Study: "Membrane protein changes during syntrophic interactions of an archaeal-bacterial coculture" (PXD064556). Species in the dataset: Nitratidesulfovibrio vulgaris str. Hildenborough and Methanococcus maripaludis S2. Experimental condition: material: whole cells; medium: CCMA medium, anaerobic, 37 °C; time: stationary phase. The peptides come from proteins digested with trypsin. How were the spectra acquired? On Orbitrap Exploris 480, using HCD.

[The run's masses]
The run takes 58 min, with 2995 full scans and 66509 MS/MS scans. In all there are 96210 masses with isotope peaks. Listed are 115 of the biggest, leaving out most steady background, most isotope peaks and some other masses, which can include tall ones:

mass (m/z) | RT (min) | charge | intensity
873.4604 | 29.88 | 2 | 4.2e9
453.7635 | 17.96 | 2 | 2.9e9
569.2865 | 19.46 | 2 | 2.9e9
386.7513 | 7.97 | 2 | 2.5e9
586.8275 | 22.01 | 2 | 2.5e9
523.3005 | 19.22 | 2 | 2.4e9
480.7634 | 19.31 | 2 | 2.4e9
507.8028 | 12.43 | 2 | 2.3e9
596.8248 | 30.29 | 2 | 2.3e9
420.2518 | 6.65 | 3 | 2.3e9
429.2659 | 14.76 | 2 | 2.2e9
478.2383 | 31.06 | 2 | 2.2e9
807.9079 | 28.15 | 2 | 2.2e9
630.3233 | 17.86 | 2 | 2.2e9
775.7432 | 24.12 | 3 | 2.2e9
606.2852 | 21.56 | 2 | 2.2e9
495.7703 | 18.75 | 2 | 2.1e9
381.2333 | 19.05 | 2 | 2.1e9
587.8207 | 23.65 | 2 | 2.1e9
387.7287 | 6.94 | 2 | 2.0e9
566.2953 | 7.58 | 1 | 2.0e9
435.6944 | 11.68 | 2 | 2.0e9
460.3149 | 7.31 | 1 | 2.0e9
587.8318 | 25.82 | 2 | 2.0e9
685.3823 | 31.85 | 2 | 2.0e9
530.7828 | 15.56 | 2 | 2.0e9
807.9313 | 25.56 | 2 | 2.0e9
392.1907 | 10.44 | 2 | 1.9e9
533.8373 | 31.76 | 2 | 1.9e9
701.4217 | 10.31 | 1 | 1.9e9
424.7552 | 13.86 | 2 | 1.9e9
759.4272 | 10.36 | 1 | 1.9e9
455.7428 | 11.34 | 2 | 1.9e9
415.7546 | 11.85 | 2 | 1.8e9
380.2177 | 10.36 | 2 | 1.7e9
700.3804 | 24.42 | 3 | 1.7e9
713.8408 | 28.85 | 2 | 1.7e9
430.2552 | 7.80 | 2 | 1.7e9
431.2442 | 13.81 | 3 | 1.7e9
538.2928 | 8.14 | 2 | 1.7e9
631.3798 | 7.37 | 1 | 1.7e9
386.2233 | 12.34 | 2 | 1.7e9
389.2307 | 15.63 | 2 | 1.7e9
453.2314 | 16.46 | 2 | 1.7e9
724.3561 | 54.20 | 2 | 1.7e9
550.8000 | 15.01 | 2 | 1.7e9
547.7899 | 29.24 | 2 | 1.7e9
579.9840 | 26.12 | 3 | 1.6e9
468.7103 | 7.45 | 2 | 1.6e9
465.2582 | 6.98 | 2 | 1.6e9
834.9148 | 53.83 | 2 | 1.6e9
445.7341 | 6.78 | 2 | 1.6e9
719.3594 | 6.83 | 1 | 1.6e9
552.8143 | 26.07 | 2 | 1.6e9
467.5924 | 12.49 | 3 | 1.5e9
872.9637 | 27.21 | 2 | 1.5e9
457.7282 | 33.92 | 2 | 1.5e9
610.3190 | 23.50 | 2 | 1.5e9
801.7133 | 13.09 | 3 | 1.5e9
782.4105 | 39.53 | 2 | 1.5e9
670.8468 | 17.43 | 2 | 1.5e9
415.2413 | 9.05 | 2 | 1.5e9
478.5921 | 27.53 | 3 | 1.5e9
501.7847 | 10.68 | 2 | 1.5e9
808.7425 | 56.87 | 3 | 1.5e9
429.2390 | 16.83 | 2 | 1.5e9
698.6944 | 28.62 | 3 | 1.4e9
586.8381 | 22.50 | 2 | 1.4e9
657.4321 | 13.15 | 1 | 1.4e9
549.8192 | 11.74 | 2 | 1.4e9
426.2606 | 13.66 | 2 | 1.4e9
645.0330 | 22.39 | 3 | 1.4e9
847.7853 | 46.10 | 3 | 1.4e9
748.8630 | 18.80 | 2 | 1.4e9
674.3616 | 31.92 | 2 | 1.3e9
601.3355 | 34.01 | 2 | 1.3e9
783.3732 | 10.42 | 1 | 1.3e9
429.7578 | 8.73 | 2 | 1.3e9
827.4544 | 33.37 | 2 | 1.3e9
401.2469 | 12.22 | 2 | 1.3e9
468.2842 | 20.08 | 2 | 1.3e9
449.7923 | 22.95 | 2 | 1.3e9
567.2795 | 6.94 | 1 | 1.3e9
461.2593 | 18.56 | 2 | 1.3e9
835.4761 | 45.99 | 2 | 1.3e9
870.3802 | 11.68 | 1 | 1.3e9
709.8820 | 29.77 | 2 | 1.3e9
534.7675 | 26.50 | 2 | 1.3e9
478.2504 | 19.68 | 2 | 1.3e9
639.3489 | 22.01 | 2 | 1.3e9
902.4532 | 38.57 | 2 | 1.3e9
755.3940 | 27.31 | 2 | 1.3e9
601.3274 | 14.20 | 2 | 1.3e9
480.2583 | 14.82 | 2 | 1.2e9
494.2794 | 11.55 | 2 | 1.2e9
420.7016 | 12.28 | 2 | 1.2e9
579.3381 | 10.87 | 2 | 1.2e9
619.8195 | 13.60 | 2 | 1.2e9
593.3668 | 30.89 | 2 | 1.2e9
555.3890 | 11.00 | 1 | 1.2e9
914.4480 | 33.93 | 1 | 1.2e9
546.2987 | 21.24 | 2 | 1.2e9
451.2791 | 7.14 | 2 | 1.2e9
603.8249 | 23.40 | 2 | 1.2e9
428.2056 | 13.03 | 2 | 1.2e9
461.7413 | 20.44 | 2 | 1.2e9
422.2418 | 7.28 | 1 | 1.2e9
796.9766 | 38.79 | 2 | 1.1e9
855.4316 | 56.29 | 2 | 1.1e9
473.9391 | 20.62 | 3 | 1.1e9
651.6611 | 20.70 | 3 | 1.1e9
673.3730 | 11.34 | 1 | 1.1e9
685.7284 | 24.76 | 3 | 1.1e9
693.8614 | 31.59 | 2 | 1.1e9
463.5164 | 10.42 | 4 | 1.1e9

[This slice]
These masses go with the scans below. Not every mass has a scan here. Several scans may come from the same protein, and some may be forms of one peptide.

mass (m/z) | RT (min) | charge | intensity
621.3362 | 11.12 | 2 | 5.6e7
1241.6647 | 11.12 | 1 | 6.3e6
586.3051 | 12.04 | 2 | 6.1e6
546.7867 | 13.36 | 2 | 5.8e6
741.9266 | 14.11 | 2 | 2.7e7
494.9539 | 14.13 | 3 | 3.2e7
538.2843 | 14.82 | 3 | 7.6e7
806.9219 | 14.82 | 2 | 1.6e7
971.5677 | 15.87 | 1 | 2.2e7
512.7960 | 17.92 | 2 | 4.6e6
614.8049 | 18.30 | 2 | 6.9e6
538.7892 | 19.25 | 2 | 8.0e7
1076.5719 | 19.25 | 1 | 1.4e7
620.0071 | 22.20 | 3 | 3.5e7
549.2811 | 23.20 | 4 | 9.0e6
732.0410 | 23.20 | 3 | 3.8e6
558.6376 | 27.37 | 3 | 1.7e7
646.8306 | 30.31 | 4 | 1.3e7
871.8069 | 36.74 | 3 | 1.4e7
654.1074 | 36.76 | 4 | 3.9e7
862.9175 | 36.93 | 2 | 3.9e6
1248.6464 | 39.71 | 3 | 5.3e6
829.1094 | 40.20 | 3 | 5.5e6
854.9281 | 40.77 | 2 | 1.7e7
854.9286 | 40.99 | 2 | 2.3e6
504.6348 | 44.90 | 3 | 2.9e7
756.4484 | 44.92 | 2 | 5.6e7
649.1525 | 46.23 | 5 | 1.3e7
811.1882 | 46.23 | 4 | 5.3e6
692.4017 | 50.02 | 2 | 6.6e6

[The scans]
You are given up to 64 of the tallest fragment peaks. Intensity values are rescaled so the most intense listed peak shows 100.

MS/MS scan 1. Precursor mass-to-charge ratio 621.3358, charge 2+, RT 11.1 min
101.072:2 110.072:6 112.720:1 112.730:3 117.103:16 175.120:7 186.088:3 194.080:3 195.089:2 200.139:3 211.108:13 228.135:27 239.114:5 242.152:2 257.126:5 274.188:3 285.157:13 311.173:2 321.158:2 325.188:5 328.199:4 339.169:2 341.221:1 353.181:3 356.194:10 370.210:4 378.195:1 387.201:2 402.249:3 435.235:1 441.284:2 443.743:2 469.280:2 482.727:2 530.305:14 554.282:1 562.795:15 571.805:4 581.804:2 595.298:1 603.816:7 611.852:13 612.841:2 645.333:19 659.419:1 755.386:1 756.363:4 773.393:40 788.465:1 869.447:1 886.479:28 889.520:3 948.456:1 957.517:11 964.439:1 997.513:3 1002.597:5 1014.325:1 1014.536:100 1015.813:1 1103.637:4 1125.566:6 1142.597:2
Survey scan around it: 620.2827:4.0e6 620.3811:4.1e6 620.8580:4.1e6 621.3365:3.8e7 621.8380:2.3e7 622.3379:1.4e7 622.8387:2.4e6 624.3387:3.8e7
Top candidate: VQGAIQDQQVR
Assignment confidence: 99%
Other possibilities: n/a
Source protein: Nucleotide-binding protein DVU_1981 (DVU_1981, Q72AL1, Nitratidesulfovibrio vulgaris)
What each peak is: 175.120 is y1, 274.188 is y2, 402.249 is y3, 530.305 is y4, 645.333 is y5, 773.393 is y6, 387.201 is y6^2, 886.479 is y7, 443.743 is y7^2, 957.517 is y8, 1014.536 is y9, 1142.597 is y10, 571.805 is y10^2, 228.135 is b2, 285.157 is b3, 356.194 is b4, 469.280 is b5, 755.386 is y6-18, 756.363 is y6-17, 378.195 is y6-18^2, 869.447 is y7-17, 997.513 is y9-17, 1125.566 is y10-17, 562.795 is y10-18^2, 211.108 is b2-17, 339.169 is b4-17, 200.139 is a2, 328.199 is a4, 441.284 is a5, 186.088 is QG internal, 242.152 is IQ internal, 257.126 is QQ internal, 370.210 is QGAI internal, 101.072 is immonium Q

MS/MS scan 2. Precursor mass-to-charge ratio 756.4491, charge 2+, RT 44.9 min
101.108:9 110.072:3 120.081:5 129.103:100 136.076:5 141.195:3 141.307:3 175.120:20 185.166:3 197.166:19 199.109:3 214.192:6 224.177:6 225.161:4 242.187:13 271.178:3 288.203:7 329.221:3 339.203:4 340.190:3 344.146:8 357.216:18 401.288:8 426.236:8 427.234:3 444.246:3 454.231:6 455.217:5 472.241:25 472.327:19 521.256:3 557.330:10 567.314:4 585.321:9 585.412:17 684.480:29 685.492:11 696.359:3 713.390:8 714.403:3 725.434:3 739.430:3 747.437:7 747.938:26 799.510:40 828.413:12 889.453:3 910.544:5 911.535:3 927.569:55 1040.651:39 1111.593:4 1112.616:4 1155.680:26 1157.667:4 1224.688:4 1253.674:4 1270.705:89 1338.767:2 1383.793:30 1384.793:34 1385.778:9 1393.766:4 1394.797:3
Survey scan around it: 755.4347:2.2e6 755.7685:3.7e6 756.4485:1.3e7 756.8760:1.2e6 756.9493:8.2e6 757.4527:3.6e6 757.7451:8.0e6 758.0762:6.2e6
Top candidate: KIDDLQDVIALLR
Assignment confidence: 99%
Other possibilities: n/a
Source protein: Nucleotide-binding protein DVU_1981 (DVU_1981, Q72AL1, Nitratidesulfovibrio vulgaris)
What each peak is: 175.120 is y1, 288.203 is y2, 401.288 is y3, 472.327 is y4, 585.412 is y5, 684.480 is y6, 799.510 is y7, 927.569 is y8, 1040.651 is y9, 1155.680 is y10, 1270.705 is y11, 1383.793 is y12, 242.187 is b2, 357.216 is b3, 472.241 is b4, 585.321 is b5, 713.390 is b6, 828.413 is b7, 1111.593 is b10, 1224.688 is b11, 271.178 is y2-17, 910.544 is y8-17, 1253.674 is y11-17, 224.177 is b2-18, 225.161 is b2-17, 339.203 is b3-18, 340.190 is b3-17, 454.231 is b4-18, 455.217 is b4-17, 567.314 is b5-18, 696.359 is b6-17, 101.108 is a1, 214.192 is a2, 329.221 is a3, 444.246 is a4, 557.330 is a5, 747.437 is precursor-18^2, 747.938 is precursor-17^2, 344.146 is IDD internal, 1384.793 is y12 isotope

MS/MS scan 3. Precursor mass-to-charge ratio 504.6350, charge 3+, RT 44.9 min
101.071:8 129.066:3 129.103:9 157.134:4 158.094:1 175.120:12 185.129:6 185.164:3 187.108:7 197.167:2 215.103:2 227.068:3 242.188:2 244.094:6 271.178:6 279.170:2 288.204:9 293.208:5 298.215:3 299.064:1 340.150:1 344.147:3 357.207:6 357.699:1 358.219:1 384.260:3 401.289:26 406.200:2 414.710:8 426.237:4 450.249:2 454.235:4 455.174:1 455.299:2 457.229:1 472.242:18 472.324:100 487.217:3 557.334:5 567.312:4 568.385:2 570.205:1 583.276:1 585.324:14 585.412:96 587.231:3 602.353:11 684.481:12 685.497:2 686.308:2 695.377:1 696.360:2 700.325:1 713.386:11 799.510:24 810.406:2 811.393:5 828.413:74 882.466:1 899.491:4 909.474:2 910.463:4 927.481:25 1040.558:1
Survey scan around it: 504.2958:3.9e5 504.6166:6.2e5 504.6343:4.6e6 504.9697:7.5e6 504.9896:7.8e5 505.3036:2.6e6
Same neutral mass as scan 2, in a different charge state and at about the same time. Recurring here: that scan's b7, y1, y2, y3, y4, y5, y6 and y7.
Top candidate: KIDDLQDVIALLR
Assignment confidence: 99%
Other possibilities: n/a
Source protein: Nucleotide-binding protein DVU_1981 (DVU_1981, Q72AL1, Nitratidesulfovibrio vulgaris)
What each peak is: 175.120 is y1, 288.204 is y2, 401.289 is y3, 472.324 is y4, 585.412 is y5, 293.208 is y5^2, 684.481 is y6, 799.510 is y7, 242.188 is b2, 472.242 is b4, 585.324 is b5, 713.386 is b6, 828.413 is b7, 414.710 is b7^2, 927.481 is b8, 1040.558 is b9, 158.094 is y1-17, 271.178 is y2-17, 384.260 is y3-17, 455.299 is y4-17, 568.385 is y5-17, 454.235 is b4-18, 567.312 is b5-18, 695.377 is b6-18, 696.360 is b6-17, 810.406 is b7-18, 811.393 is b7-17, 406.200 is b7-17^2, 909.474 is b8-18, 910.463 is b8-17, 557.334 is a5, 899.491 is a8, 157.134 is IA-28 internal, 185.129 is IA internal, 187.108 is DV-28 internal, 215.103 is DV internal, 244.094 is QD internal, 298.215 is IAL internal, 344.147 is IDD internal, 457.229 is IDDL internal, 101.071 is immonium Q

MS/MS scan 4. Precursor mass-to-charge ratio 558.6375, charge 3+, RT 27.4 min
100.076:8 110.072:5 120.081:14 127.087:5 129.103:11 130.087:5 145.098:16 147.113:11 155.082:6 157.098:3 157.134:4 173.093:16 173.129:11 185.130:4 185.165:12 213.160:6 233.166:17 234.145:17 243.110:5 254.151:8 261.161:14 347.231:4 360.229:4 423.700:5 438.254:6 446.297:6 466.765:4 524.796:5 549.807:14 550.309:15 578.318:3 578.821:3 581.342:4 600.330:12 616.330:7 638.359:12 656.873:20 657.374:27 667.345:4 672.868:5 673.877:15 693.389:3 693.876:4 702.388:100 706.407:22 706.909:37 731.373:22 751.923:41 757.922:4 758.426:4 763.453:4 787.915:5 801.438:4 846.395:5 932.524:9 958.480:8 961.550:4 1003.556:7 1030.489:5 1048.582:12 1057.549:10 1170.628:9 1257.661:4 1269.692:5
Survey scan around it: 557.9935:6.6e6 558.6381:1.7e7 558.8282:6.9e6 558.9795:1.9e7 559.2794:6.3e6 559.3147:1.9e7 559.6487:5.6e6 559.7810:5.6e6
Top candidate: ASGLLHDIAKDYTIR with an M+1 precursor
Assignment confidence: 65%
Other possibilities: VLATTNRDLEEWVK, 20%; something else, 15%
More than one sequence is compatible with the scan.
Source protein: HD/PDEase domain-containing protein (DVU_0333, Q72F81, Nitratidesulfovibrio vulgaris), if the peptide is right
What each peak is (top candidate): 667.345 is y5, 616.330 is y10^2, 672.868 is y11^2, 757.922 is y13^2, 801.438 is y14^2, 961.550 is y8-18, 110.072 is immonium H, 758.426 is y13^2 isotope

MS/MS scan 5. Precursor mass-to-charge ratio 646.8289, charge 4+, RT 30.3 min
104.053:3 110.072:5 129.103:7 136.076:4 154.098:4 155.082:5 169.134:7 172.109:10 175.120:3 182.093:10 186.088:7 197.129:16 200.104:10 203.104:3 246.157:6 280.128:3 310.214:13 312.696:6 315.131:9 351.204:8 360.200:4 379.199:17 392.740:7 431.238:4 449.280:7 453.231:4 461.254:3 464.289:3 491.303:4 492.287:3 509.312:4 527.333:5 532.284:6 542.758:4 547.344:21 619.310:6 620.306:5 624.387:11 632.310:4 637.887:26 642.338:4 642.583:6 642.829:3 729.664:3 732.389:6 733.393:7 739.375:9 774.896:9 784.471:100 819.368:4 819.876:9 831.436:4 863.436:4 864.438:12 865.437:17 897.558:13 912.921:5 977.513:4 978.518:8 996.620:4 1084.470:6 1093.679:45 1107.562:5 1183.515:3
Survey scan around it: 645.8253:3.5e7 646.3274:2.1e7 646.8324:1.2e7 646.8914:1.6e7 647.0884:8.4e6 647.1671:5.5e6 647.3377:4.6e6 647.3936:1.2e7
Top candidate: unassigned
Some peaks fit a peptide that may have been co-isolated: QAPVIPLITGQR, 2+, precursor 646.89. Ions: 175.120 is y1, 200.104 is b2, 360.200 is y3, 784.471 is y7, 897.558 is y8, 996.620 is y9, 1093.679 is y10

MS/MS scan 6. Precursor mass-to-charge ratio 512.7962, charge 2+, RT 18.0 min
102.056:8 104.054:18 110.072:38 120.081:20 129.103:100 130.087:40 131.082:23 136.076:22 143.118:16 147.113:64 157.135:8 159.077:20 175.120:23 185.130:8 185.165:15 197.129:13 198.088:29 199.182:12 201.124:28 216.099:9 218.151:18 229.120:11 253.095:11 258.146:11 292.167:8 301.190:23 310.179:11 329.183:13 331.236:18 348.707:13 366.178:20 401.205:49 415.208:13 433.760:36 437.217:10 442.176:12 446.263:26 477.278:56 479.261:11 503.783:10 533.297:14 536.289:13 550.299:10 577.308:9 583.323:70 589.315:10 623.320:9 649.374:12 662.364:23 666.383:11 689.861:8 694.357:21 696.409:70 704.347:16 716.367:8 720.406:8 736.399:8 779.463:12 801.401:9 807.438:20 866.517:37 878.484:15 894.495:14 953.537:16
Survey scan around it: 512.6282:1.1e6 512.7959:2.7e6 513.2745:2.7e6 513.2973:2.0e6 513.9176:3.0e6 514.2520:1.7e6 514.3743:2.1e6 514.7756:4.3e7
Top candidate: ASGLLHDIAK
Assignment confidence: 99%
Other possibilities: n/a
Source protein: HD/PDEase domain-containing protein (DVU_0333, Q72F81, Nitratidesulfovibrio vulgaris)
What each peak is: 147.113 is y1, 218.151 is y2, 331.236 is y3, 446.263 is y4, 583.323 is y5, 292.167 is y5^2, 696.409 is y6, 348.707 is y6^2, 866.517 is y8, 433.760 is y8^2, 953.537 is y9, 477.278 is y9^2, 159.077 is b2, 216.099 is b3, 329.183 is b4, 694.357 is b7, 807.438 is b8, 878.484 is b9, 129.103 is y1-18, 130.087 is y1-17, 201.124 is y2-17, 198.088 is b3-18, 131.082 is a2, 301.190 is a4, 157.135 is IA-28 internal, 185.130 is IA internal, 229.120 is DI internal, 253.095 is HD internal, 258.146 is SGL internal, 366.178 is LHD internal, 437.217 is HDIA internal, 479.261 is LLHD internal, 110.072 is immonium H

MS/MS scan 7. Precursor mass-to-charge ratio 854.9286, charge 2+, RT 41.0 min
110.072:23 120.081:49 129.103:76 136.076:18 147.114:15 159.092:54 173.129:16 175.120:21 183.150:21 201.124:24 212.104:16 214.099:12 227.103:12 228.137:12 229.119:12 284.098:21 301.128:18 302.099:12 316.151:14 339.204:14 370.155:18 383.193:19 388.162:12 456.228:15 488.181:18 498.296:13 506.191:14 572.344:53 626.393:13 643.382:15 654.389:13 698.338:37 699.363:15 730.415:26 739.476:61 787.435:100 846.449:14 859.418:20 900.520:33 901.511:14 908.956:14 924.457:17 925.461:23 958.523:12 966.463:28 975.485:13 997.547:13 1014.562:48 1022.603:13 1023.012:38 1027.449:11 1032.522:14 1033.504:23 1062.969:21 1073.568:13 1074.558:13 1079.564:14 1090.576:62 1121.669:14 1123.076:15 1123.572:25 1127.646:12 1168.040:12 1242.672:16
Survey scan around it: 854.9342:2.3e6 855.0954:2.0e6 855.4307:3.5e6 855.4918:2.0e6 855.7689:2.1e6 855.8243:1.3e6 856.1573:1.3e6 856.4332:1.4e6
Top candidate: EGDFGIPLQFVNMKN
Assignment confidence: 60%
Other possibilities: something else, 40%
Source protein: Nucleotide-binding protein DVU_1981 (DVU_1981, Q72AL1, Nitratidesulfovibrio vulgaris), if the peptide is right
What each peak is: 1090.576 is y9, 302.099 is b3, 506.191 is b5, 488.181 is b5-18, 120.081 is immonium F

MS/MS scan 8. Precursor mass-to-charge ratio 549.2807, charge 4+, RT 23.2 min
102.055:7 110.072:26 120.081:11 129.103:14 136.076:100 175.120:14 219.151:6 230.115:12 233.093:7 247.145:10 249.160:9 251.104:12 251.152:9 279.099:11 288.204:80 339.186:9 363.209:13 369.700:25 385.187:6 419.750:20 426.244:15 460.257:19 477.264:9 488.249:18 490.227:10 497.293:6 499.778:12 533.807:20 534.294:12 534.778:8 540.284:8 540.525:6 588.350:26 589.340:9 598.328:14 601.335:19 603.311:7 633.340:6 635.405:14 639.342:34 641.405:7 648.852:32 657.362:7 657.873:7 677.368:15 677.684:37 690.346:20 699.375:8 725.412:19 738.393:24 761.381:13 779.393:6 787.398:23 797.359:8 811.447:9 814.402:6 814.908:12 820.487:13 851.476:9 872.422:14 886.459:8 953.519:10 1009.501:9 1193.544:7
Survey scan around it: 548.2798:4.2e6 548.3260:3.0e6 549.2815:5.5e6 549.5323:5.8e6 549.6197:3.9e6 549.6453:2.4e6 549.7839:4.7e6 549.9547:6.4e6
Top candidate: YDFRNTTTEIDLHKGDLR
Assignment confidence: 99%
Other possibilities: n/a
Source protein: Nucleotide-binding protein DVU_1981 (DVU_1981, Q72AL1, Nitratidesulfovibrio vulgaris)
What each peak is: 175.120 is y1, 288.204 is y2, 460.257 is y4, 588.350 is y5, 725.412 is y6, 363.209 is y6^2, 419.750 is y7^2, 953.519 is y8, 477.264 is y8^2, 533.807 is y9^2, 598.328 is y10^2, 648.852 is y11^2, 699.375 is y12^2, 639.342 is y16^3, 677.684 is y17^3, 279.099 is b2, 797.359 is b6, 820.487 is y7-18, 251.104 is a2, 251.152 is LH internal, 102.055 is immonium E, 110.072 is immonium H, 120.081 is immonium F, 136.076 is immonium Y
Likely interfering peptide: SDRVTVEVASLDEAR, 3+, precursor 549.62. Ions: 490.227 is y4, 603.311 is y5, 690.346 is y6, 761.381 is y7, 787.398 is b7

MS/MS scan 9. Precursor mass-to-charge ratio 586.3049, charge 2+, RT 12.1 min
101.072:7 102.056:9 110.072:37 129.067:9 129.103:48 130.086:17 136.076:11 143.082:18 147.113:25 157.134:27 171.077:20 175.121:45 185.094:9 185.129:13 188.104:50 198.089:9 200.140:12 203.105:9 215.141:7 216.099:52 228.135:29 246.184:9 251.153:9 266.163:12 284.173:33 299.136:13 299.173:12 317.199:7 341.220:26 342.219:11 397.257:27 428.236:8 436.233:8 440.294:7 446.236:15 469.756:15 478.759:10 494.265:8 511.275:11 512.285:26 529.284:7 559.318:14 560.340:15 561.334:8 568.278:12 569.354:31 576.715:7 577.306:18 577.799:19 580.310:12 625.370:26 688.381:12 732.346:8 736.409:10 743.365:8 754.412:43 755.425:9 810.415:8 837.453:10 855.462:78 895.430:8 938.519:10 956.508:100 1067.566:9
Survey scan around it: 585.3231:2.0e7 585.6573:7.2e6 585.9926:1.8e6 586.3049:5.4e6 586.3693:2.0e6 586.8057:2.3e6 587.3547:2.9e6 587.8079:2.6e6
Top candidate: NTTTEIDLHK
Assignment confidence: 99%
Other possibilities: n/a
Source protein: Nucleotide-binding protein DVU_1981 (DVU_1981, Q72AL1, Nitratidesulfovibrio vulgaris)
What each peak is: 147.113 is y1, 284.173 is y2, 397.257 is y3, 512.285 is y4, 625.370 is y5, 754.412 is y6, 855.462 is y7, 428.236 is y7^2, 956.508 is y8, 478.759 is y8^2, 529.284 is y9^2, 216.099 is b2, 129.103 is y1-18, 130.086 is y1-17, 266.163 is y2-18, 736.409 is y6-18, 837.453 is y7-18, 469.756 is y8-18^2, 198.089 is b2-18, 299.136 is b3-18, 188.104 is a2, 185.094 is TT-18 internal, 203.105 is TT internal, 251.153 is LH internal, 102.056 is immonium E, 110.072 is immonium H

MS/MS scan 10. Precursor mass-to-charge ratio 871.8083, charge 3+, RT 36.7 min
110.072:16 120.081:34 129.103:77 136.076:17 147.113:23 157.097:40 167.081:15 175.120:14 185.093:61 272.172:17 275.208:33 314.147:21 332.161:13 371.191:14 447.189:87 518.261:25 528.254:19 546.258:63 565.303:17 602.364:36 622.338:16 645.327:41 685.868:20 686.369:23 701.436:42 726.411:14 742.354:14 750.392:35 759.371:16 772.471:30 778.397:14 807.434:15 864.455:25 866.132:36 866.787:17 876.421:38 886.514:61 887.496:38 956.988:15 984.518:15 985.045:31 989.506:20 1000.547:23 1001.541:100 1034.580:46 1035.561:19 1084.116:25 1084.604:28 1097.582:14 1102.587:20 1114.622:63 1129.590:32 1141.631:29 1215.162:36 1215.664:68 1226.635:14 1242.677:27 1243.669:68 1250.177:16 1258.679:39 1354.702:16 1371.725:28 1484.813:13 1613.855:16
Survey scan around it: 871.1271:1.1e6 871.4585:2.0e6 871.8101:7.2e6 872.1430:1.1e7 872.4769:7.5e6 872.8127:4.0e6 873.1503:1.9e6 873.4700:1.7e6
Top candidate: PSFDVVNKIELQELDNAVNNVKK
Assignment confidence: 99%
Other possibilities: n/a
Source protein: Nucleotide-binding protein DVU_1981 (DVU_1981, Q72AL1, Nitratidesulfovibrio vulgaris)
What each peak is: 147.113 is y1, 275.208 is y2, 602.364 is y5, 701.436 is y6, 772.471 is y7, 886.514 is y8, 1001.541 is y9, 1114.622 is y10, 1243.669 is y11, 622.338 is y11^2, 1371.725 is y12, 686.369 is y12^2, 1484.813 is y13, 1613.855 is y14, 807.434 is y14^2, 985.045 is y17^2, 1034.580 is y18^2, 1084.116 is y19^2, 1141.631 is y20^2, 1215.162 is y21^2, 1258.679 is y22^2, 185.093 is b2, 332.161 is b3, 447.189 is b4, 546.258 is b5, 645.327 is b6, 759.371 is b7, 1000.547 is b9, 1129.590 is b10, 565.303 is b10^2, 1242.677 is b11, 685.868 is b12^2, 750.392 is b13^2, 864.455 is b15^2, 956.988 is b17^2, 129.103 is y1-18, 984.518 is y9-17, 1226.635 is y11-17, 1354.702 is y12-17, 1250.177 is y22-17^2, 167.081 is b2-18, 314.147 is b3-18, 528.254 is b5-18, 157.097 is a2, 518.261 is a5, 866.132 is precursor-17^3, 371.191 is ELQ internal, 120.081 is immonium F, 1215.664 is y21^2 isotope

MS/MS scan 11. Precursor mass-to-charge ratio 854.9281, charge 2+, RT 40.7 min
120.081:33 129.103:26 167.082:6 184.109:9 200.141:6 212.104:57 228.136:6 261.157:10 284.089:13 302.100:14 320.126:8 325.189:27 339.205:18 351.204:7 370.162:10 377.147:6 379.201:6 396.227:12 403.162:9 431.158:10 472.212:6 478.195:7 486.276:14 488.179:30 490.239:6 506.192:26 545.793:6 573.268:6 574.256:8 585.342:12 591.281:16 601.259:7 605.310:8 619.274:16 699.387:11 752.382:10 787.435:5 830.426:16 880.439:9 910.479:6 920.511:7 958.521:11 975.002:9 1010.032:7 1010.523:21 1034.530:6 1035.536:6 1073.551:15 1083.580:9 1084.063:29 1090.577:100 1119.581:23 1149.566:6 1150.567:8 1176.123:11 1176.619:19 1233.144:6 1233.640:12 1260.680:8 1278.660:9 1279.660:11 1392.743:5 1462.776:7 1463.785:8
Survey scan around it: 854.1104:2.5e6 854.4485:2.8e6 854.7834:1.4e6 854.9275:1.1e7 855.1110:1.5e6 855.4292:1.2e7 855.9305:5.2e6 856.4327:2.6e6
Top candidate: EGDFGIPLQFVNMKN
Assignment confidence: 99%
Other possibilities: n/a
Source protein: Nucleotide-binding protein DVU_1981 (DVU_1981, Q72AL1, Nitratidesulfovibrio vulgaris)
What each peak is: 261.157 is y2, 605.310 is y5, 752.382 is y6, 880.439 is y7, 1090.577 is y9, 545.793 is y9^2, 1260.680 is y11, 302.100 is b3, 506.192 is b5, 619.274 is b6, 1073.551 is y9-17, 284.089 is b3-18, 431.158 is b4-18, 488.179 is b5-18, 601.259 is b6-18, 478.195 is a5, 591.281 is a6, 320.126 is GDF internal, 339.205 is PLQ internal, 377.147 is GDFG internal, 486.276 is PLQF internal, 585.342 is PLQFV internal, 699.387 is PLQFVN internal, 120.081 is immonium F

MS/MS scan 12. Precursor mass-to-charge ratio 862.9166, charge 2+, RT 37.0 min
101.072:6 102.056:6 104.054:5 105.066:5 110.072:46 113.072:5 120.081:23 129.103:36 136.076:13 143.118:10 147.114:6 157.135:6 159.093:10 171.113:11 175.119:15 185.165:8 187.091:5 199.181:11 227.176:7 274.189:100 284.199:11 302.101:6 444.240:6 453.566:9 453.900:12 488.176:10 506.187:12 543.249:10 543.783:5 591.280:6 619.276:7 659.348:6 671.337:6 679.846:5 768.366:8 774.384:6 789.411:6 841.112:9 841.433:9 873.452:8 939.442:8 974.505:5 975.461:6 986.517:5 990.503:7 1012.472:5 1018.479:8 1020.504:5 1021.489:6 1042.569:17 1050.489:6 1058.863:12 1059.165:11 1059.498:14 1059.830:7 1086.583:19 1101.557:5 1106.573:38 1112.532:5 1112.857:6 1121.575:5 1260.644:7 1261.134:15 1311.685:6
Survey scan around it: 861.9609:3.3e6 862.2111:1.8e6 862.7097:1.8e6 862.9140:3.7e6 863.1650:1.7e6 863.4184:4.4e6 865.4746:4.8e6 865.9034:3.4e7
Compared with scan 11, this peptide measures about 15.98 Da heavier. The peaks in common include that scan's b3, b5 and b6. Moved by the same mass: that scan's y6 to 768.366, y9 to 1106.573.
Top candidate: EGDFGIPLQFVNM(ox)KN
Assignment confidence: 90%
Other possibilities: n/a
Source protein: Nucleotide-binding protein DVU_1981 (DVU_1981, Q72AL1, Nitratidesulfovibrio vulgaris)
What each peak is: 768.366 is y6, 1106.573 is y9, 302.101 is b3, 506.187 is b5, 619.276 is b6, 1042.569 is y9-64, 789.411 is y14-18^2, 488.176 is b5-18, 102.056 is a1, 591.280 is a6, 101.072 is immonium Q, 104.054 is immonium M, 120.081 is immonium F
Likely interfering peptide: GLTGSQGVIIPQDNVDHLMLKQDIVDAVEQGR, 4+, precursor 862.20. Ions: 171.113 is b2, 175.119 is y1, 659.348 is y6, 774.384 is y7, 873.452 is y8, 1101.557 is y10

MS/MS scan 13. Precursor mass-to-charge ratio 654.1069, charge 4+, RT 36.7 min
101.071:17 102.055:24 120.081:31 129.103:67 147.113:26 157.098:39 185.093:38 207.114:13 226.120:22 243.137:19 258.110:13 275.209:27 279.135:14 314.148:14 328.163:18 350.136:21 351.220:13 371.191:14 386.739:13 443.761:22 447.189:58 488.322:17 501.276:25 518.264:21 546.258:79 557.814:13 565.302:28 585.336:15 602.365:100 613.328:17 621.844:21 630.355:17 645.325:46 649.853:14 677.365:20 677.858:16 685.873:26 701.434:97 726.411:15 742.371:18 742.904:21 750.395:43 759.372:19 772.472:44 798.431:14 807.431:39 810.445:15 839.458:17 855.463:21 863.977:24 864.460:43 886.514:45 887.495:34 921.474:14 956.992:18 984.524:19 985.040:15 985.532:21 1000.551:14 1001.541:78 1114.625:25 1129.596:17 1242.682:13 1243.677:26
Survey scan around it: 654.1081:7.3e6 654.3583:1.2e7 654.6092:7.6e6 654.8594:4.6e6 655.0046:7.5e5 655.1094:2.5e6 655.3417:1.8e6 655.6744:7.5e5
Same neutral mass as scan 10, in a different charge state and at about the same time. Recurring here: that scan's y6, y7, y8, y9, y10, y11, y14^2 and y17^2.
Top candidate: PSFDVVNKIELQELDNAVNNVKK
Assignment confidence: 99%
Other possibilities: n/a
Source protein: Nucleotide-binding protein DVU_1981 (DVU_1981, Q72AL1, Nitratidesulfovibrio vulgaris)
What each peak is: 147.113 is y1, 275.209 is y2, 488.322 is y4, 602.365 is y5, 701.434 is y6, 351.220 is y6^2, 772.472 is y7, 386.739 is y7^2, 886.514 is y8, 443.761 is y8^2, 1001.541 is y9, 501.276 is y9^2, 1114.625 is y10, 557.814 is y10^2, 1243.677 is y11, 742.904 is y13^2, 807.431 is y14^2, 863.977 is y15^2, 985.040 is y17^2, 810.445 is y21^3, 839.458 is y22^3, 185.093 is b2, 447.189 is b4, 546.258 is b5, 645.325 is b6, 759.372 is b7, 1000.551 is b9, 1129.596 is b10, 565.302 is b10^2, 1242.682 is b11, 621.844 is b11^2, 685.873 is b12^2, 750.395 is b13^2, 864.460 is b15^2, 921.474 is b16^2, 956.992 is b17^2, 129.103 is y1-18, 585.336 is y5-17, 984.524 is y9-17, 677.858 is y12-17^2, 855.463 is y15-17^2, 314.148 is b3-18, 613.328 is b11-17^2, 677.365 is b12-17^2, 798.431 is b14-17^2, 157.098 is a2, 518.264 is a5, 649.853 is precursor-17^4, 243.137 is IE internal, 258.110 is QE internal, 328.163 is VNN internal, 350.136 is SFD internal, 101.071 is immonium Q, 102.055 is immonium E, 120.081 is immonium F, 985.532 is y9-17 isotope

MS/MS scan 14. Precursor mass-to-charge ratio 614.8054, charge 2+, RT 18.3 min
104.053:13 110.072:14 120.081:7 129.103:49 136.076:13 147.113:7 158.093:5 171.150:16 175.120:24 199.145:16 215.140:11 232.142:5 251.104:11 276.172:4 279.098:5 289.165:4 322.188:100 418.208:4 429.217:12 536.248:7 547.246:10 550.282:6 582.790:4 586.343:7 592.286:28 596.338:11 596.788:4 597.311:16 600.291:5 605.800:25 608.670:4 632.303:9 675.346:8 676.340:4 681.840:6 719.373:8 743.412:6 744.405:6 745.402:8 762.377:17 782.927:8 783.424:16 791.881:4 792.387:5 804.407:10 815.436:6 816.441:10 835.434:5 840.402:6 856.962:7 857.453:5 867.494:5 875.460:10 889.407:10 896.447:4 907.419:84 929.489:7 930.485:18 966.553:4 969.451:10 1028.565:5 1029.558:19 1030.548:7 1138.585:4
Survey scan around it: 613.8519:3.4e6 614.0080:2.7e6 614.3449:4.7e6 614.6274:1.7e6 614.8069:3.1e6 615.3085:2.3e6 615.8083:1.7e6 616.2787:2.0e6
Top candidate: EIETRYDFR
Assignment confidence: 85%
Other possibilities: something else, 15%
Source protein: Nucleotide-binding protein DVU_1981 (DVU_1981, Q72AL1, Nitratidesulfovibrio vulgaris)
What each peak is: 175.120 is y1, 322.188 is y2, 429.217 is y6^2, 550.282 is y8^2, 792.387 is b6, 907.419 is b7, 158.093 is y1-17, 840.402 is y6-17, 969.451 is y7-17, 889.407 is b7-18, 215.140 is a2, 605.800 is precursor-18^2, 251.104 is YD-28 internal, 279.098 is YD internal, 536.248 is TRYD internal, 120.081 is immonium F, 136.076 is immonium Y
Likely interfering peptide: KFKAEVYVLSKEEGGR, 3+, precursor 614.01. Ions: 232.142 is y2, 276.172 is b2, 289.165 is y3, 418.208 is y4, 547.246 is y5, 675.346 is y6, 762.377 is y7, 875.460 is y8

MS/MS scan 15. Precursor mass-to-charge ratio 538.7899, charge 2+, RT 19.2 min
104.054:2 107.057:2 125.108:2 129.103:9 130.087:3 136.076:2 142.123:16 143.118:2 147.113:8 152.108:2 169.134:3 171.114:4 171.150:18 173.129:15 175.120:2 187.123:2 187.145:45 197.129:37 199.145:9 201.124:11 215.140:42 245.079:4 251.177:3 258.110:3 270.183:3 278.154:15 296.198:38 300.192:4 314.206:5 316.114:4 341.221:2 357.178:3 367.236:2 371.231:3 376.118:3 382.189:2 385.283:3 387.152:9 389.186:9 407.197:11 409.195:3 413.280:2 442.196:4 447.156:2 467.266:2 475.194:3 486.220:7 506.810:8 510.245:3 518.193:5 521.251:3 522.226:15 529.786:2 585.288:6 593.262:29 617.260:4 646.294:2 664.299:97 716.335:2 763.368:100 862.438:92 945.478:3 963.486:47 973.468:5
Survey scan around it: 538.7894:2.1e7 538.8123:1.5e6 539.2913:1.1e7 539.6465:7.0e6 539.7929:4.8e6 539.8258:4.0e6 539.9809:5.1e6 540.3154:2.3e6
Top candidate: ITVVAADEMK
Assignment confidence: 99%
Other possibilities: n/a
Source protein: Nucleotide-binding protein DVU_1981 (DVU_1981, Q72AL1, Nitratidesulfovibrio vulgaris)
What each peak is: 147.113 is y1, 278.154 is y2, 407.197 is y3, 522.226 is y4, 593.262 is y5, 664.299 is y6, 763.368 is y7, 382.189 is y7^2, 862.438 is y8, 963.486 is y9, 215.140 is b2, 314.206 is b3, 413.280 is b4, 129.103 is y1-18, 130.087 is y1-17, 389.186 is y3-18, 646.294 is y6-18, 945.478 is y9-18, 197.129 is b2-18, 296.198 is b3-18, 187.145 is a2, 385.283 is a4, 529.786 is precursor-18^2, 143.118 is VA-28 internal, 171.114 is VA internal, 171.150 is VV-28 internal, 173.129 is TV-28 internal, 199.145 is VV internal, 201.124 is TV internal, 245.079 is DE internal, 258.110 is AAD internal, 270.183 is VVA internal, 300.192 is TVV internal, 316.114 is ADE internal, 341.221 is VVAA internal, 357.178 is VAAD internal, 371.231 is TVVA internal, 376.118 is DEM internal, 387.152 is AADE internal, 447.156 is ADEM internal, 104.054 is immonium M

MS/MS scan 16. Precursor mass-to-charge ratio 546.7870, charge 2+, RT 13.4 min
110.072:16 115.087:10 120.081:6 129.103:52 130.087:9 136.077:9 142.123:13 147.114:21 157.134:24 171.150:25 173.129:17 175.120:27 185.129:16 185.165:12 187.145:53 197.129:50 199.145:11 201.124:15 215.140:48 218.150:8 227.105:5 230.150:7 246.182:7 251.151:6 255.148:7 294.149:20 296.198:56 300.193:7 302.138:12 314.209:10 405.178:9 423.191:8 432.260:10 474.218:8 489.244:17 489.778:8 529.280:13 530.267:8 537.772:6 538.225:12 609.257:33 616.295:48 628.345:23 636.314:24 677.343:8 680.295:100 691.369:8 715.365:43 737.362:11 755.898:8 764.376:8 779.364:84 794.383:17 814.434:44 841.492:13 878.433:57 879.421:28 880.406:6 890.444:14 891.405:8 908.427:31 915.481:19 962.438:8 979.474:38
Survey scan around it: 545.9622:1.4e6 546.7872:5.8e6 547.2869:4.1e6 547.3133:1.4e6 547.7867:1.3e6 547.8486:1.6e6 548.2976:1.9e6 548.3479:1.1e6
Compared with scan 15, the neutral mass is about 15.99 Da heavier. Recurring here: that scan's b2, b3 and y1. Shifted by that mass: that scan's y2 to 294.149, y3 to 423.191, y4 to 538.225, y5 to 609.257, y6 to 680.295.
Top candidate: ITVVAADEM(ox)K
Assignment confidence: 99%
Other possibilities: n/a
Source protein: Nucleotide-binding protein DVU_1981 (DVU_1981, Q72AL1, Nitratidesulfovibrio vulgaris)
What each peak is: 147.114 is y1, 294.149 is y2, 423.191 is y3, 538.225 is y4, 609.257 is y5, 680.295 is y6, 779.364 is y7, 878.433 is y8, 979.474 is y9, 215.140 is b2, 314.209 is b3, 129.103 is y1-18, 130.087 is y1-17, 230.150 is y2-64, 405.178 is y3-18, 616.295 is y6-64, 715.365 is y7-64, 814.434 is y8-64, 915.481 is y9-64, 197.129 is b2-18, 296.198 is b3-18, 187.145 is a2, 171.150 is VV-28 internal, 173.129 is TV-28 internal, 199.145 is VV internal, 201.124 is TV internal, 300.193 is TVV internal
Likely interfering peptide: LANGTFAQDR, 2+, precursor 546.78. Ions: 175.120 is y1, 185.129 is b2, 489.244 is y4, 636.314 is y5, 737.362 is y6, 794.383 is y7, 908.427 is y8

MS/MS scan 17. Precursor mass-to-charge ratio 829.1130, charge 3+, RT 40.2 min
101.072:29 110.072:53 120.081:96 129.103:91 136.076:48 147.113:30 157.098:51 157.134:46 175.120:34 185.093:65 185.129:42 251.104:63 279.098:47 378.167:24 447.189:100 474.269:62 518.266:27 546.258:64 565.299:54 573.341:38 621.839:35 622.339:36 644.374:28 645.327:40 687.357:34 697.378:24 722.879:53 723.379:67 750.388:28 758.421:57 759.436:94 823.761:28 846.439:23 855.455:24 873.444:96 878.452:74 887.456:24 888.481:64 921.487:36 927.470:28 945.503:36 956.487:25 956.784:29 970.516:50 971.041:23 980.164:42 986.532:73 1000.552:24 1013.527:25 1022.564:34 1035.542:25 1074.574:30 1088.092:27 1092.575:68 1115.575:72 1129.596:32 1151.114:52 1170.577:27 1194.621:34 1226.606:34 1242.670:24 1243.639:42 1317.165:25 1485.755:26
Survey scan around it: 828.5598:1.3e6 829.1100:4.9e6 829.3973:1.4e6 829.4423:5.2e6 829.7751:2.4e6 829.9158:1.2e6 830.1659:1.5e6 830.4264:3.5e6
Against scan 13, this peptide measures about 128.08 Da lighter. Shared peaks include scan 13's b6, b9, b10, b10^2, b11, b11^2, b13^2 and y1. Shifted by that mass: that scan's y6 to 573.341 (y5 here), y8 to 758.421 (y7 here), y9 to 873.444 (y8 here), y10 to 986.532 (y9 here), y11 to 1115.575 (y10 here).
Top candidate: PSFDVVNKIELQELDNAVNNVK
Assignment confidence: 99%
Other possibilities: n/a
Source protein: Nucleotide-binding protein DVU_1981 (DVU_1981, Q72AL1, Nitratidesulfovibrio vulgaris)
What each peak is: 147.113 is y1, 474.269 is y4, 573.341 is y5, 644.374 is y6, 758.421 is y7, 873.444 is y8, 986.532 is y9, 1115.575 is y10, 1243.639 is y11, 1485.755 is y13, 970.516 is y17^2, 1151.114 is y20^2, 1194.621 is y21^2, 185.093 is b2, 447.189 is b4, 546.258 is b5, 645.327 is b6, 887.456 is b8, 1000.552 is b9, 1129.596 is b10, 565.299 is b10^2, 1242.670 is b11, 621.839 is b11^2, 750.388 is b13^2, 129.103 is y1-18, 1226.606 is y11-17, 855.455 is b15-18^2, 157.098 is a2, 518.266 is a5, 101.072 is immonium Q, 120.081 is immonium F, 622.339 is b11^2 isotope

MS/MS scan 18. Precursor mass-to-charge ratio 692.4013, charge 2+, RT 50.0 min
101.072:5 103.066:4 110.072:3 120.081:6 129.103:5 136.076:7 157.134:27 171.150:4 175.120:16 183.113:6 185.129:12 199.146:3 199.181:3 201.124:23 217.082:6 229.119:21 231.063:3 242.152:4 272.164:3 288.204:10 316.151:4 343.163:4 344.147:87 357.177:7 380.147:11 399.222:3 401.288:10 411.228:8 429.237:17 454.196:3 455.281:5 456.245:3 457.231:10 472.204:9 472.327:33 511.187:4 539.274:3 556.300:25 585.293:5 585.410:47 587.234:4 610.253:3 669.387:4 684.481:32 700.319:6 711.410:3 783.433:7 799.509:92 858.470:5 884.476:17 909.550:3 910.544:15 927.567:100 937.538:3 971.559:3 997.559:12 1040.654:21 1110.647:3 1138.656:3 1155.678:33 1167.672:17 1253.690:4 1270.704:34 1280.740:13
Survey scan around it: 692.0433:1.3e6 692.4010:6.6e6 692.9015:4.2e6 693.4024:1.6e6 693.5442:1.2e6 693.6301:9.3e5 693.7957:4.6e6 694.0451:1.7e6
Relative to scan 3, the neutral mass is about 128.10 Da lighter. Recurring here: scan 3's y1, y2, y3, y4, y5, y6 and y7. Shifted by that mass: scan 3's b4 to 344.147 (b3 here), b5 to 457.231 (b4 here), b6 to 585.293 (b5 here), b7 to 700.319 (b6 here).
Top candidate: IDDLQDVIALLR
Assignment confidence: 99%
Other possibilities: n/a
Source protein: Nucleotide-binding protein DVU_1981 (DVU_1981, Q72AL1, Nitratidesulfovibrio vulgaris)
What each peak is: 175.120 is y1, 288.204 is y2, 401.288 is y3, 472.327 is y4, 585.410 is y5, 684.481 is y6, 799.509 is y7, 927.567 is y8, 1040.654 is y9, 1155.678 is y10, 1270.704 is y11, 229.119 is b2, 344.147 is b3, 457.231 is b4, 585.293 is b5, 700.319 is b6, 909.550 is y8-18, 910.544 is y8-17, 455.281 is y8-18^2, 1138.656 is y10-17, 1253.690 is y11-17, 201.124 is a2, 316.151 is a3, 429.237 is a4, 231.063 is DD internal, 242.152 is LQ internal, 343.163 is QDV internal, 357.177 is DLQ internal, 456.245 is LQDV internal, 472.204 is DDLQ internal, 101.072 is immonium Q
Likely interfering peptide: ALSEYMVLGIITNIPFHR, 3+, precursor 692.04. Ions: 185.129 is b2, 272.164 is b3, 556.300 is y4, 669.387 is y5, 783.433 is y6, 884.476 is y7, 997.559 is y8, 1110.647 is y9, 1167.672 is y10

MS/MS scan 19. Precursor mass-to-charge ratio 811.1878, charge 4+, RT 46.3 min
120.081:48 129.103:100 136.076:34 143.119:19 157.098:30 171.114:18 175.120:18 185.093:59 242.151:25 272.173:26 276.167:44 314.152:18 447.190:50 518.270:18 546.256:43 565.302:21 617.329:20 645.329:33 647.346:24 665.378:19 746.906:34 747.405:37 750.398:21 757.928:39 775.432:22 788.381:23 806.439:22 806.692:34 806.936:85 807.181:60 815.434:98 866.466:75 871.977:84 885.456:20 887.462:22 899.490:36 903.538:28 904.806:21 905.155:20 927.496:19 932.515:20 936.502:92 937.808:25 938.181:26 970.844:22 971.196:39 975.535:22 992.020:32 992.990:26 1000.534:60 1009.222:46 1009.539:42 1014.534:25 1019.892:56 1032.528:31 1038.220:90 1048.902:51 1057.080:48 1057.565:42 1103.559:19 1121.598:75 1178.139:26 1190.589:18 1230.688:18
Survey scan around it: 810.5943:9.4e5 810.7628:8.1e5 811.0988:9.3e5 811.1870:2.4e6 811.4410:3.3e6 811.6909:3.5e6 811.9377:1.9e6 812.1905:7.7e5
Against scan 10, the neutral mass is about 628.32 Da heavier. Recurring here: scan 10's b2, b4, b5, b6, b9, b10^2 and b13^2. Moved by the same mass, divided by the ion's charge: that scan's y1 to 775.432 (y6 here), y2 to 903.538 (y7 here), y5 to 1230.688 (y10 here), y11^2 to 936.502 (y16^2 here), y14^2 to 1121.598 (y19^2 here).
Top candidate: PSFDVVNKIELQELDNAVNNVKKEIETR
Assignment confidence: 99%
Other possibilities: n/a
Source protein: Nucleotide-binding protein DVU_1981 (DVU_1981, Q72AL1, Nitratidesulfovibrio vulgaris)
What each peak is: 175.120 is y1, 276.167 is y2, 647.346 is y5, 775.432 is y6, 903.538 is y7, 1230.688 is y10, 665.378 is y11^2, 757.928 is y13^2, 815.434 is y14^2, 871.977 is y15^2, 936.502 is y16^2, 1057.080 is y18^2, 1121.598 is y19^2, 1178.139 is y20^2, 866.466 is y22^3, 899.490 is y23^3, 932.515 is y24^3, 970.844 is y25^3, 1019.892 is y26^3, 1048.902 is y27^3, 185.093 is b2, 447.190 is b4, 546.256 is b5, 645.329 is b6, 887.462 is b8, 1000.534 is b9, 565.302 is b10^2, 750.398 is b13^2, 806.936 is b14^2, 806.439 is y14-18^2, 927.496 is y16-18^2, 992.020 is y17-17^2, 314.152 is b3-18, 157.098 is a2, 617.329 is a6, 806.692 is precursor-18^4, 143.119 is AV-28 internal, 171.114 is AV internal, 242.151 is LQ internal, 120.081 is immonium F

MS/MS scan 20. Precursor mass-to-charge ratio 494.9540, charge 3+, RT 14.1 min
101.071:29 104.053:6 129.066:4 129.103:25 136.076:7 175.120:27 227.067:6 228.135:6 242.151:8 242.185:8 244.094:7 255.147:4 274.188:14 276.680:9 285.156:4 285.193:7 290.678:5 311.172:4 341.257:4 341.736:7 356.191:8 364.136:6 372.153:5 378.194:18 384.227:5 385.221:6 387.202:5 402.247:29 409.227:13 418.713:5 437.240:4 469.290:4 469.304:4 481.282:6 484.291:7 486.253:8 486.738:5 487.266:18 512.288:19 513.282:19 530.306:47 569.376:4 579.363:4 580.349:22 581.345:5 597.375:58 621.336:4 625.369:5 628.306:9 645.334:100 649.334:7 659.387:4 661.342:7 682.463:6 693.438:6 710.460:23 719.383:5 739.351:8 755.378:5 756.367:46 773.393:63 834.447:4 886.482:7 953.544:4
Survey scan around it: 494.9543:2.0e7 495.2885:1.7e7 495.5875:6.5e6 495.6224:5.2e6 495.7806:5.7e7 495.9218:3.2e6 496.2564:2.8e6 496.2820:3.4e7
Relative to scan 1, this peptide measures about 241.18 Da heavier. Recurring here: scan 1's y1, y2, y3, y4, y5, y6, y6^2 and y7. Shifted by that mass: that scan's b4 to 597.375 (b6 here), b5 to 710.460 (b7 here).
Top candidate: LKVQGAIQDQQVR
Assignment confidence: 99%
Other possibilities: n/a
Source protein: Nucleotide-binding protein DVU_1981 (DVU_1981, Q72AL1, Nitratidesulfovibrio vulgaris)
What each peak is: 175.120 is y1, 274.188 is y2, 402.247 is y3, 530.306 is y4, 645.334 is y5, 773.393 is y6, 387.202 is y6^2, 886.482 is y7, 621.336 is y11^2, 242.185 is b2, 341.257 is b3, 597.375 is b6, 710.460 is b7, 953.544 is b9, 385.221 is y3-17, 513.282 is y4-17, 628.306 is y5-17, 755.378 is y6-18, 756.367 is y6-17, 378.194 is y6-18^2, 579.363 is b6-18, 580.349 is b6-17, 290.678 is b6-17^2, 693.438 is b7-17, 569.376 is a6, 682.463 is a7, 129.066 is GA internal, 228.135 is VQ internal, 242.151 is IQ internal, 244.094 is QD internal, 285.156 is VQG internal, 372.153 is QDQ internal, 101.071 is immonium Q

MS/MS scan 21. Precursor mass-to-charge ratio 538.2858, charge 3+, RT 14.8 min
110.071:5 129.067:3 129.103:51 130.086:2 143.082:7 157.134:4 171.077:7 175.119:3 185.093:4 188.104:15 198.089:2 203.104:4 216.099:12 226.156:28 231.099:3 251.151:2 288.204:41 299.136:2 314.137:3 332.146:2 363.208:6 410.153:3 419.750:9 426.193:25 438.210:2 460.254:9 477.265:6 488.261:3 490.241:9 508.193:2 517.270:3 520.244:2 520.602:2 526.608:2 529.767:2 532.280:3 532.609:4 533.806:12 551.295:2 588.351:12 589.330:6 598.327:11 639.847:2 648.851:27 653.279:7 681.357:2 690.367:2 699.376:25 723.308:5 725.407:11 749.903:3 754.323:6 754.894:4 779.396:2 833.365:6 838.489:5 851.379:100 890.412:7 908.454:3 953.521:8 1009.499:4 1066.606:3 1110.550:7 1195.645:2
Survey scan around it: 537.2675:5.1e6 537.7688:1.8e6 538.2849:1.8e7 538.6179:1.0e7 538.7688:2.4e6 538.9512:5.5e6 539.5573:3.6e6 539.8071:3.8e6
Relative to scan 9, this peptide measures about 441.24 Da heavier. The peaks in common include scan 9's b2. Shifted by that mass: that scan's y1 to 588.351 (y5 here), y2 to 725.407 (y6 here), y3 to 838.489 (y7 here), y4 to 953.521 (y8 here), y5 to 1066.606 (y9 here).
Top candidate: NTTTEIDLHKGDLR
Assignment confidence: 99%
Other possibilities: n/a
Source protein: Nucleotide-binding protein DVU_1981 (DVU_1981, Q72AL1, Nitratidesulfovibrio vulgaris)
What each peak is: 175.119 is y1, 288.204 is y2, 460.254 is y4, 588.351 is y5, 725.407 is y6, 363.208 is y6^2, 838.489 is y7, 419.750 is y7^2, 953.521 is y8, 477.265 is y8^2, 1066.606 is y9, 533.806 is y9^2, 1195.645 is y10, 598.327 is y10^2, 648.851 is y11^2, 699.376 is y12^2, 749.903 is y13^2, 216.099 is b2, 639.847 is y11-18^2, 690.367 is y12-18^2, 198.089 is b2-18, 299.136 is b3-18, 188.104 is a2, 532.280 is precursor-18^3, 532.609 is precursor-17^3, 185.093 is TT-18 internal, 203.104 is TT internal, 231.099 is TE internal, 251.151 is LH internal, 314.137 is TTE-18 internal, 332.146 is TTE internal, 438.210 is HKGD internal, 110.071 is immonium H

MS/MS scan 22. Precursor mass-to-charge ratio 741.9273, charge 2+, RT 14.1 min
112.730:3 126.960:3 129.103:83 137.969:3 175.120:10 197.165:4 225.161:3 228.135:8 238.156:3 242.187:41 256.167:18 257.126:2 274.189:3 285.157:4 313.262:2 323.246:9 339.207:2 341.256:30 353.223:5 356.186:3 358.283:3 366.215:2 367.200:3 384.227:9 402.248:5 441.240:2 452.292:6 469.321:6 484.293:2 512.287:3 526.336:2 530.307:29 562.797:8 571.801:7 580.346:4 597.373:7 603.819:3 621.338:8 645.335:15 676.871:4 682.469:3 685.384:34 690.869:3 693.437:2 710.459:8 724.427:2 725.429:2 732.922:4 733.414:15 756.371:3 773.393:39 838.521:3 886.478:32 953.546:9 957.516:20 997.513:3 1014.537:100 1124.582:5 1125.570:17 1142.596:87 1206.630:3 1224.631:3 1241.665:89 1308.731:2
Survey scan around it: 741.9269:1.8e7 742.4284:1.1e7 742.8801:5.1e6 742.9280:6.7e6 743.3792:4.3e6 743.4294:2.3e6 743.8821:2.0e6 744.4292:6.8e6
Same neutral mass as scan 20, at another charge and at about the same time. Recurring here: that scan's y1, y2, y3, y4, y5, y6, y7 and y11^2.
Top candidate: LKVQGAIQDQQVR
Assignment confidence: 99%
Other possibilities: n/a
Source protein: Nucleotide-binding protein DVU_1981 (DVU_1981, Q72AL1, Nitratidesulfovibrio vulgaris)
What each peak is: 175.120 is y1, 274.189 is y2, 402.248 is y3, 530.307 is y4, 645.335 is y5, 773.393 is y6, 886.478 is y7, 957.516 is y8, 1014.537 is y9, 1142.596 is y10, 571.801 is y10^2, 1241.665 is y11, 621.338 is y11^2, 685.384 is y12^2, 242.187 is b2, 341.256 is b3, 526.336 is b5, 597.373 is b6, 710.459 is b7, 838.521 is b8, 953.546 is b9, 1308.731 is b12, 756.371 is y6-17, 997.513 is y9-17, 1124.582 is y10-18, 1125.570 is y10-17, 562.797 is y10-18^2, 1224.631 is y11-17, 676.871 is y12-17^2, 225.161 is b2-17, 323.246 is b3-18, 452.292 is b4-17, 580.346 is b6-17, 693.437 is b7-17, 313.262 is a3, 682.469 is a7, 732.922 is precursor-18^2, 733.414 is precursor-17^2, 228.135 is VQ internal, 257.126 is QQ internal, 285.157 is VQG internal

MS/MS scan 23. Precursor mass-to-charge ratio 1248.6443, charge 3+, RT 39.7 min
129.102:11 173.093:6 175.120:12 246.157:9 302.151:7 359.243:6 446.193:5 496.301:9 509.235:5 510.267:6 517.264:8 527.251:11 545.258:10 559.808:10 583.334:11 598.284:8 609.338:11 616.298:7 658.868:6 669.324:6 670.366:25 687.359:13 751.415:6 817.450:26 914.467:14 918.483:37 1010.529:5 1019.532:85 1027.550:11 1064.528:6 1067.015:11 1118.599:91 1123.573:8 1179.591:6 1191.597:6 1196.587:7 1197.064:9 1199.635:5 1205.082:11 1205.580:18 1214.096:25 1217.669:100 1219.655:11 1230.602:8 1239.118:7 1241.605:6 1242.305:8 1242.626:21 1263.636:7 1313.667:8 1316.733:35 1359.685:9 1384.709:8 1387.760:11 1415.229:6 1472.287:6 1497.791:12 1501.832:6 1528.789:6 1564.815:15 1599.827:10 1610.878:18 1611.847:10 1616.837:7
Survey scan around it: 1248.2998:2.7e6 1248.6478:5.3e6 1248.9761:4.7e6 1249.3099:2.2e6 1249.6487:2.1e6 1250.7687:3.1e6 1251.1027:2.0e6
Top candidate: no reliable match

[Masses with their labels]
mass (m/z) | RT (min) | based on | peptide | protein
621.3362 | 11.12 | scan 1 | VQGAIQDQQVR | DVU_1981
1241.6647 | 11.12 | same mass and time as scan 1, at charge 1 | VQGAIQDQQVR | DVU_1981
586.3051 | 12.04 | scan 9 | NTTTEIDLHK | DVU_1981
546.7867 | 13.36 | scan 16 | ITVVAADEM(ox)K | DVU_1981
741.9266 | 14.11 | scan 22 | LKVQGAIQDQQVR | DVU_1981
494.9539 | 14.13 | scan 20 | LKVQGAIQDQQVR | DVU_1981
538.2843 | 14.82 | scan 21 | NTTTEIDLHKGDLR | DVU_1981
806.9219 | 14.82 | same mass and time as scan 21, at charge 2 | NTTTEIDLHKGDLR | DVU_1981
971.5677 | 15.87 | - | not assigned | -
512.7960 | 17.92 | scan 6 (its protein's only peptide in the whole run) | ASGLLHDIAK | HD/PDEase domain-containing protein (Q72F81) (rests on one peptide)
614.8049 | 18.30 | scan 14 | EIETRYDFR | DVU_1981
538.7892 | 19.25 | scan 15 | ITVVAADEMK | DVU_1981
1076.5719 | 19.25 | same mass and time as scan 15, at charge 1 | ITVVAADEMK | DVU_1981
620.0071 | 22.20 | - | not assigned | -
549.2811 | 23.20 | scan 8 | YDFRNTTTEIDLHKGDLR | DVU_1981
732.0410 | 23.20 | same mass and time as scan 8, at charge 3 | YDFRNTTTEIDLHKGDLR | DVU_1981
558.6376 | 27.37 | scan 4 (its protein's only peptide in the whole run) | ASGLLHDIAKDYTIR with an M+1 precursor (uncertain) | HD/PDEase domain-containing protein (Q72F81), if the peptide is right (rests on one peptide)
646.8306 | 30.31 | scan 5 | not assigned | -
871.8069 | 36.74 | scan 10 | PSFDVVNKIELQELDNAVNNVKK | DVU_1981
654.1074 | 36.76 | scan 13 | PSFDVVNKIELQELDNAVNNVKK | DVU_1981
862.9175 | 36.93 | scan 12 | EGDFGIPLQFVNM(ox)KN | DVU_1981
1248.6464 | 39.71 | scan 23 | not assigned | -
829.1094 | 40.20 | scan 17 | PSFDVVNKIELQELDNAVNNVK | DVU_1981
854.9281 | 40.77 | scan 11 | EGDFGIPLQFVNMKN | DVU_1981
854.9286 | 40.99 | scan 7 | EGDFGIPLQFVNMKN (uncertain) | DVU_1981, if the peptide is right
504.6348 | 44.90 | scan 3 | KIDDLQDVIALLR | DVU_1981
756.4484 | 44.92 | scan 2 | KIDDLQDVIALLR | DVU_1981
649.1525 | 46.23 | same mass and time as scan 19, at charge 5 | PSFDVVNKIELQELDNAVNNVKKEIETR | DVU_1981
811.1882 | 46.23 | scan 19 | PSFDVVNKIELQELDNAVNNVKKEIETR | DVU_1981
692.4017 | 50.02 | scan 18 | IDDLQDVIALLR | DVU_1981

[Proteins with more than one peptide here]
- Scans 1, 2, 3, 8, 9, 10, 11, 12, 13, 14, 15, 16, 17, 18, 19, 20, 21 and 22: 13 peptides of Nucleotide-binding protein DVU_1981 (DVU_1981, Q72AL1, Nitratidesulfovibrio vulgaris). These scans cover residues 2-57, 119-131 and 136-163 of its 163 residues. Scan 7 may belong here too.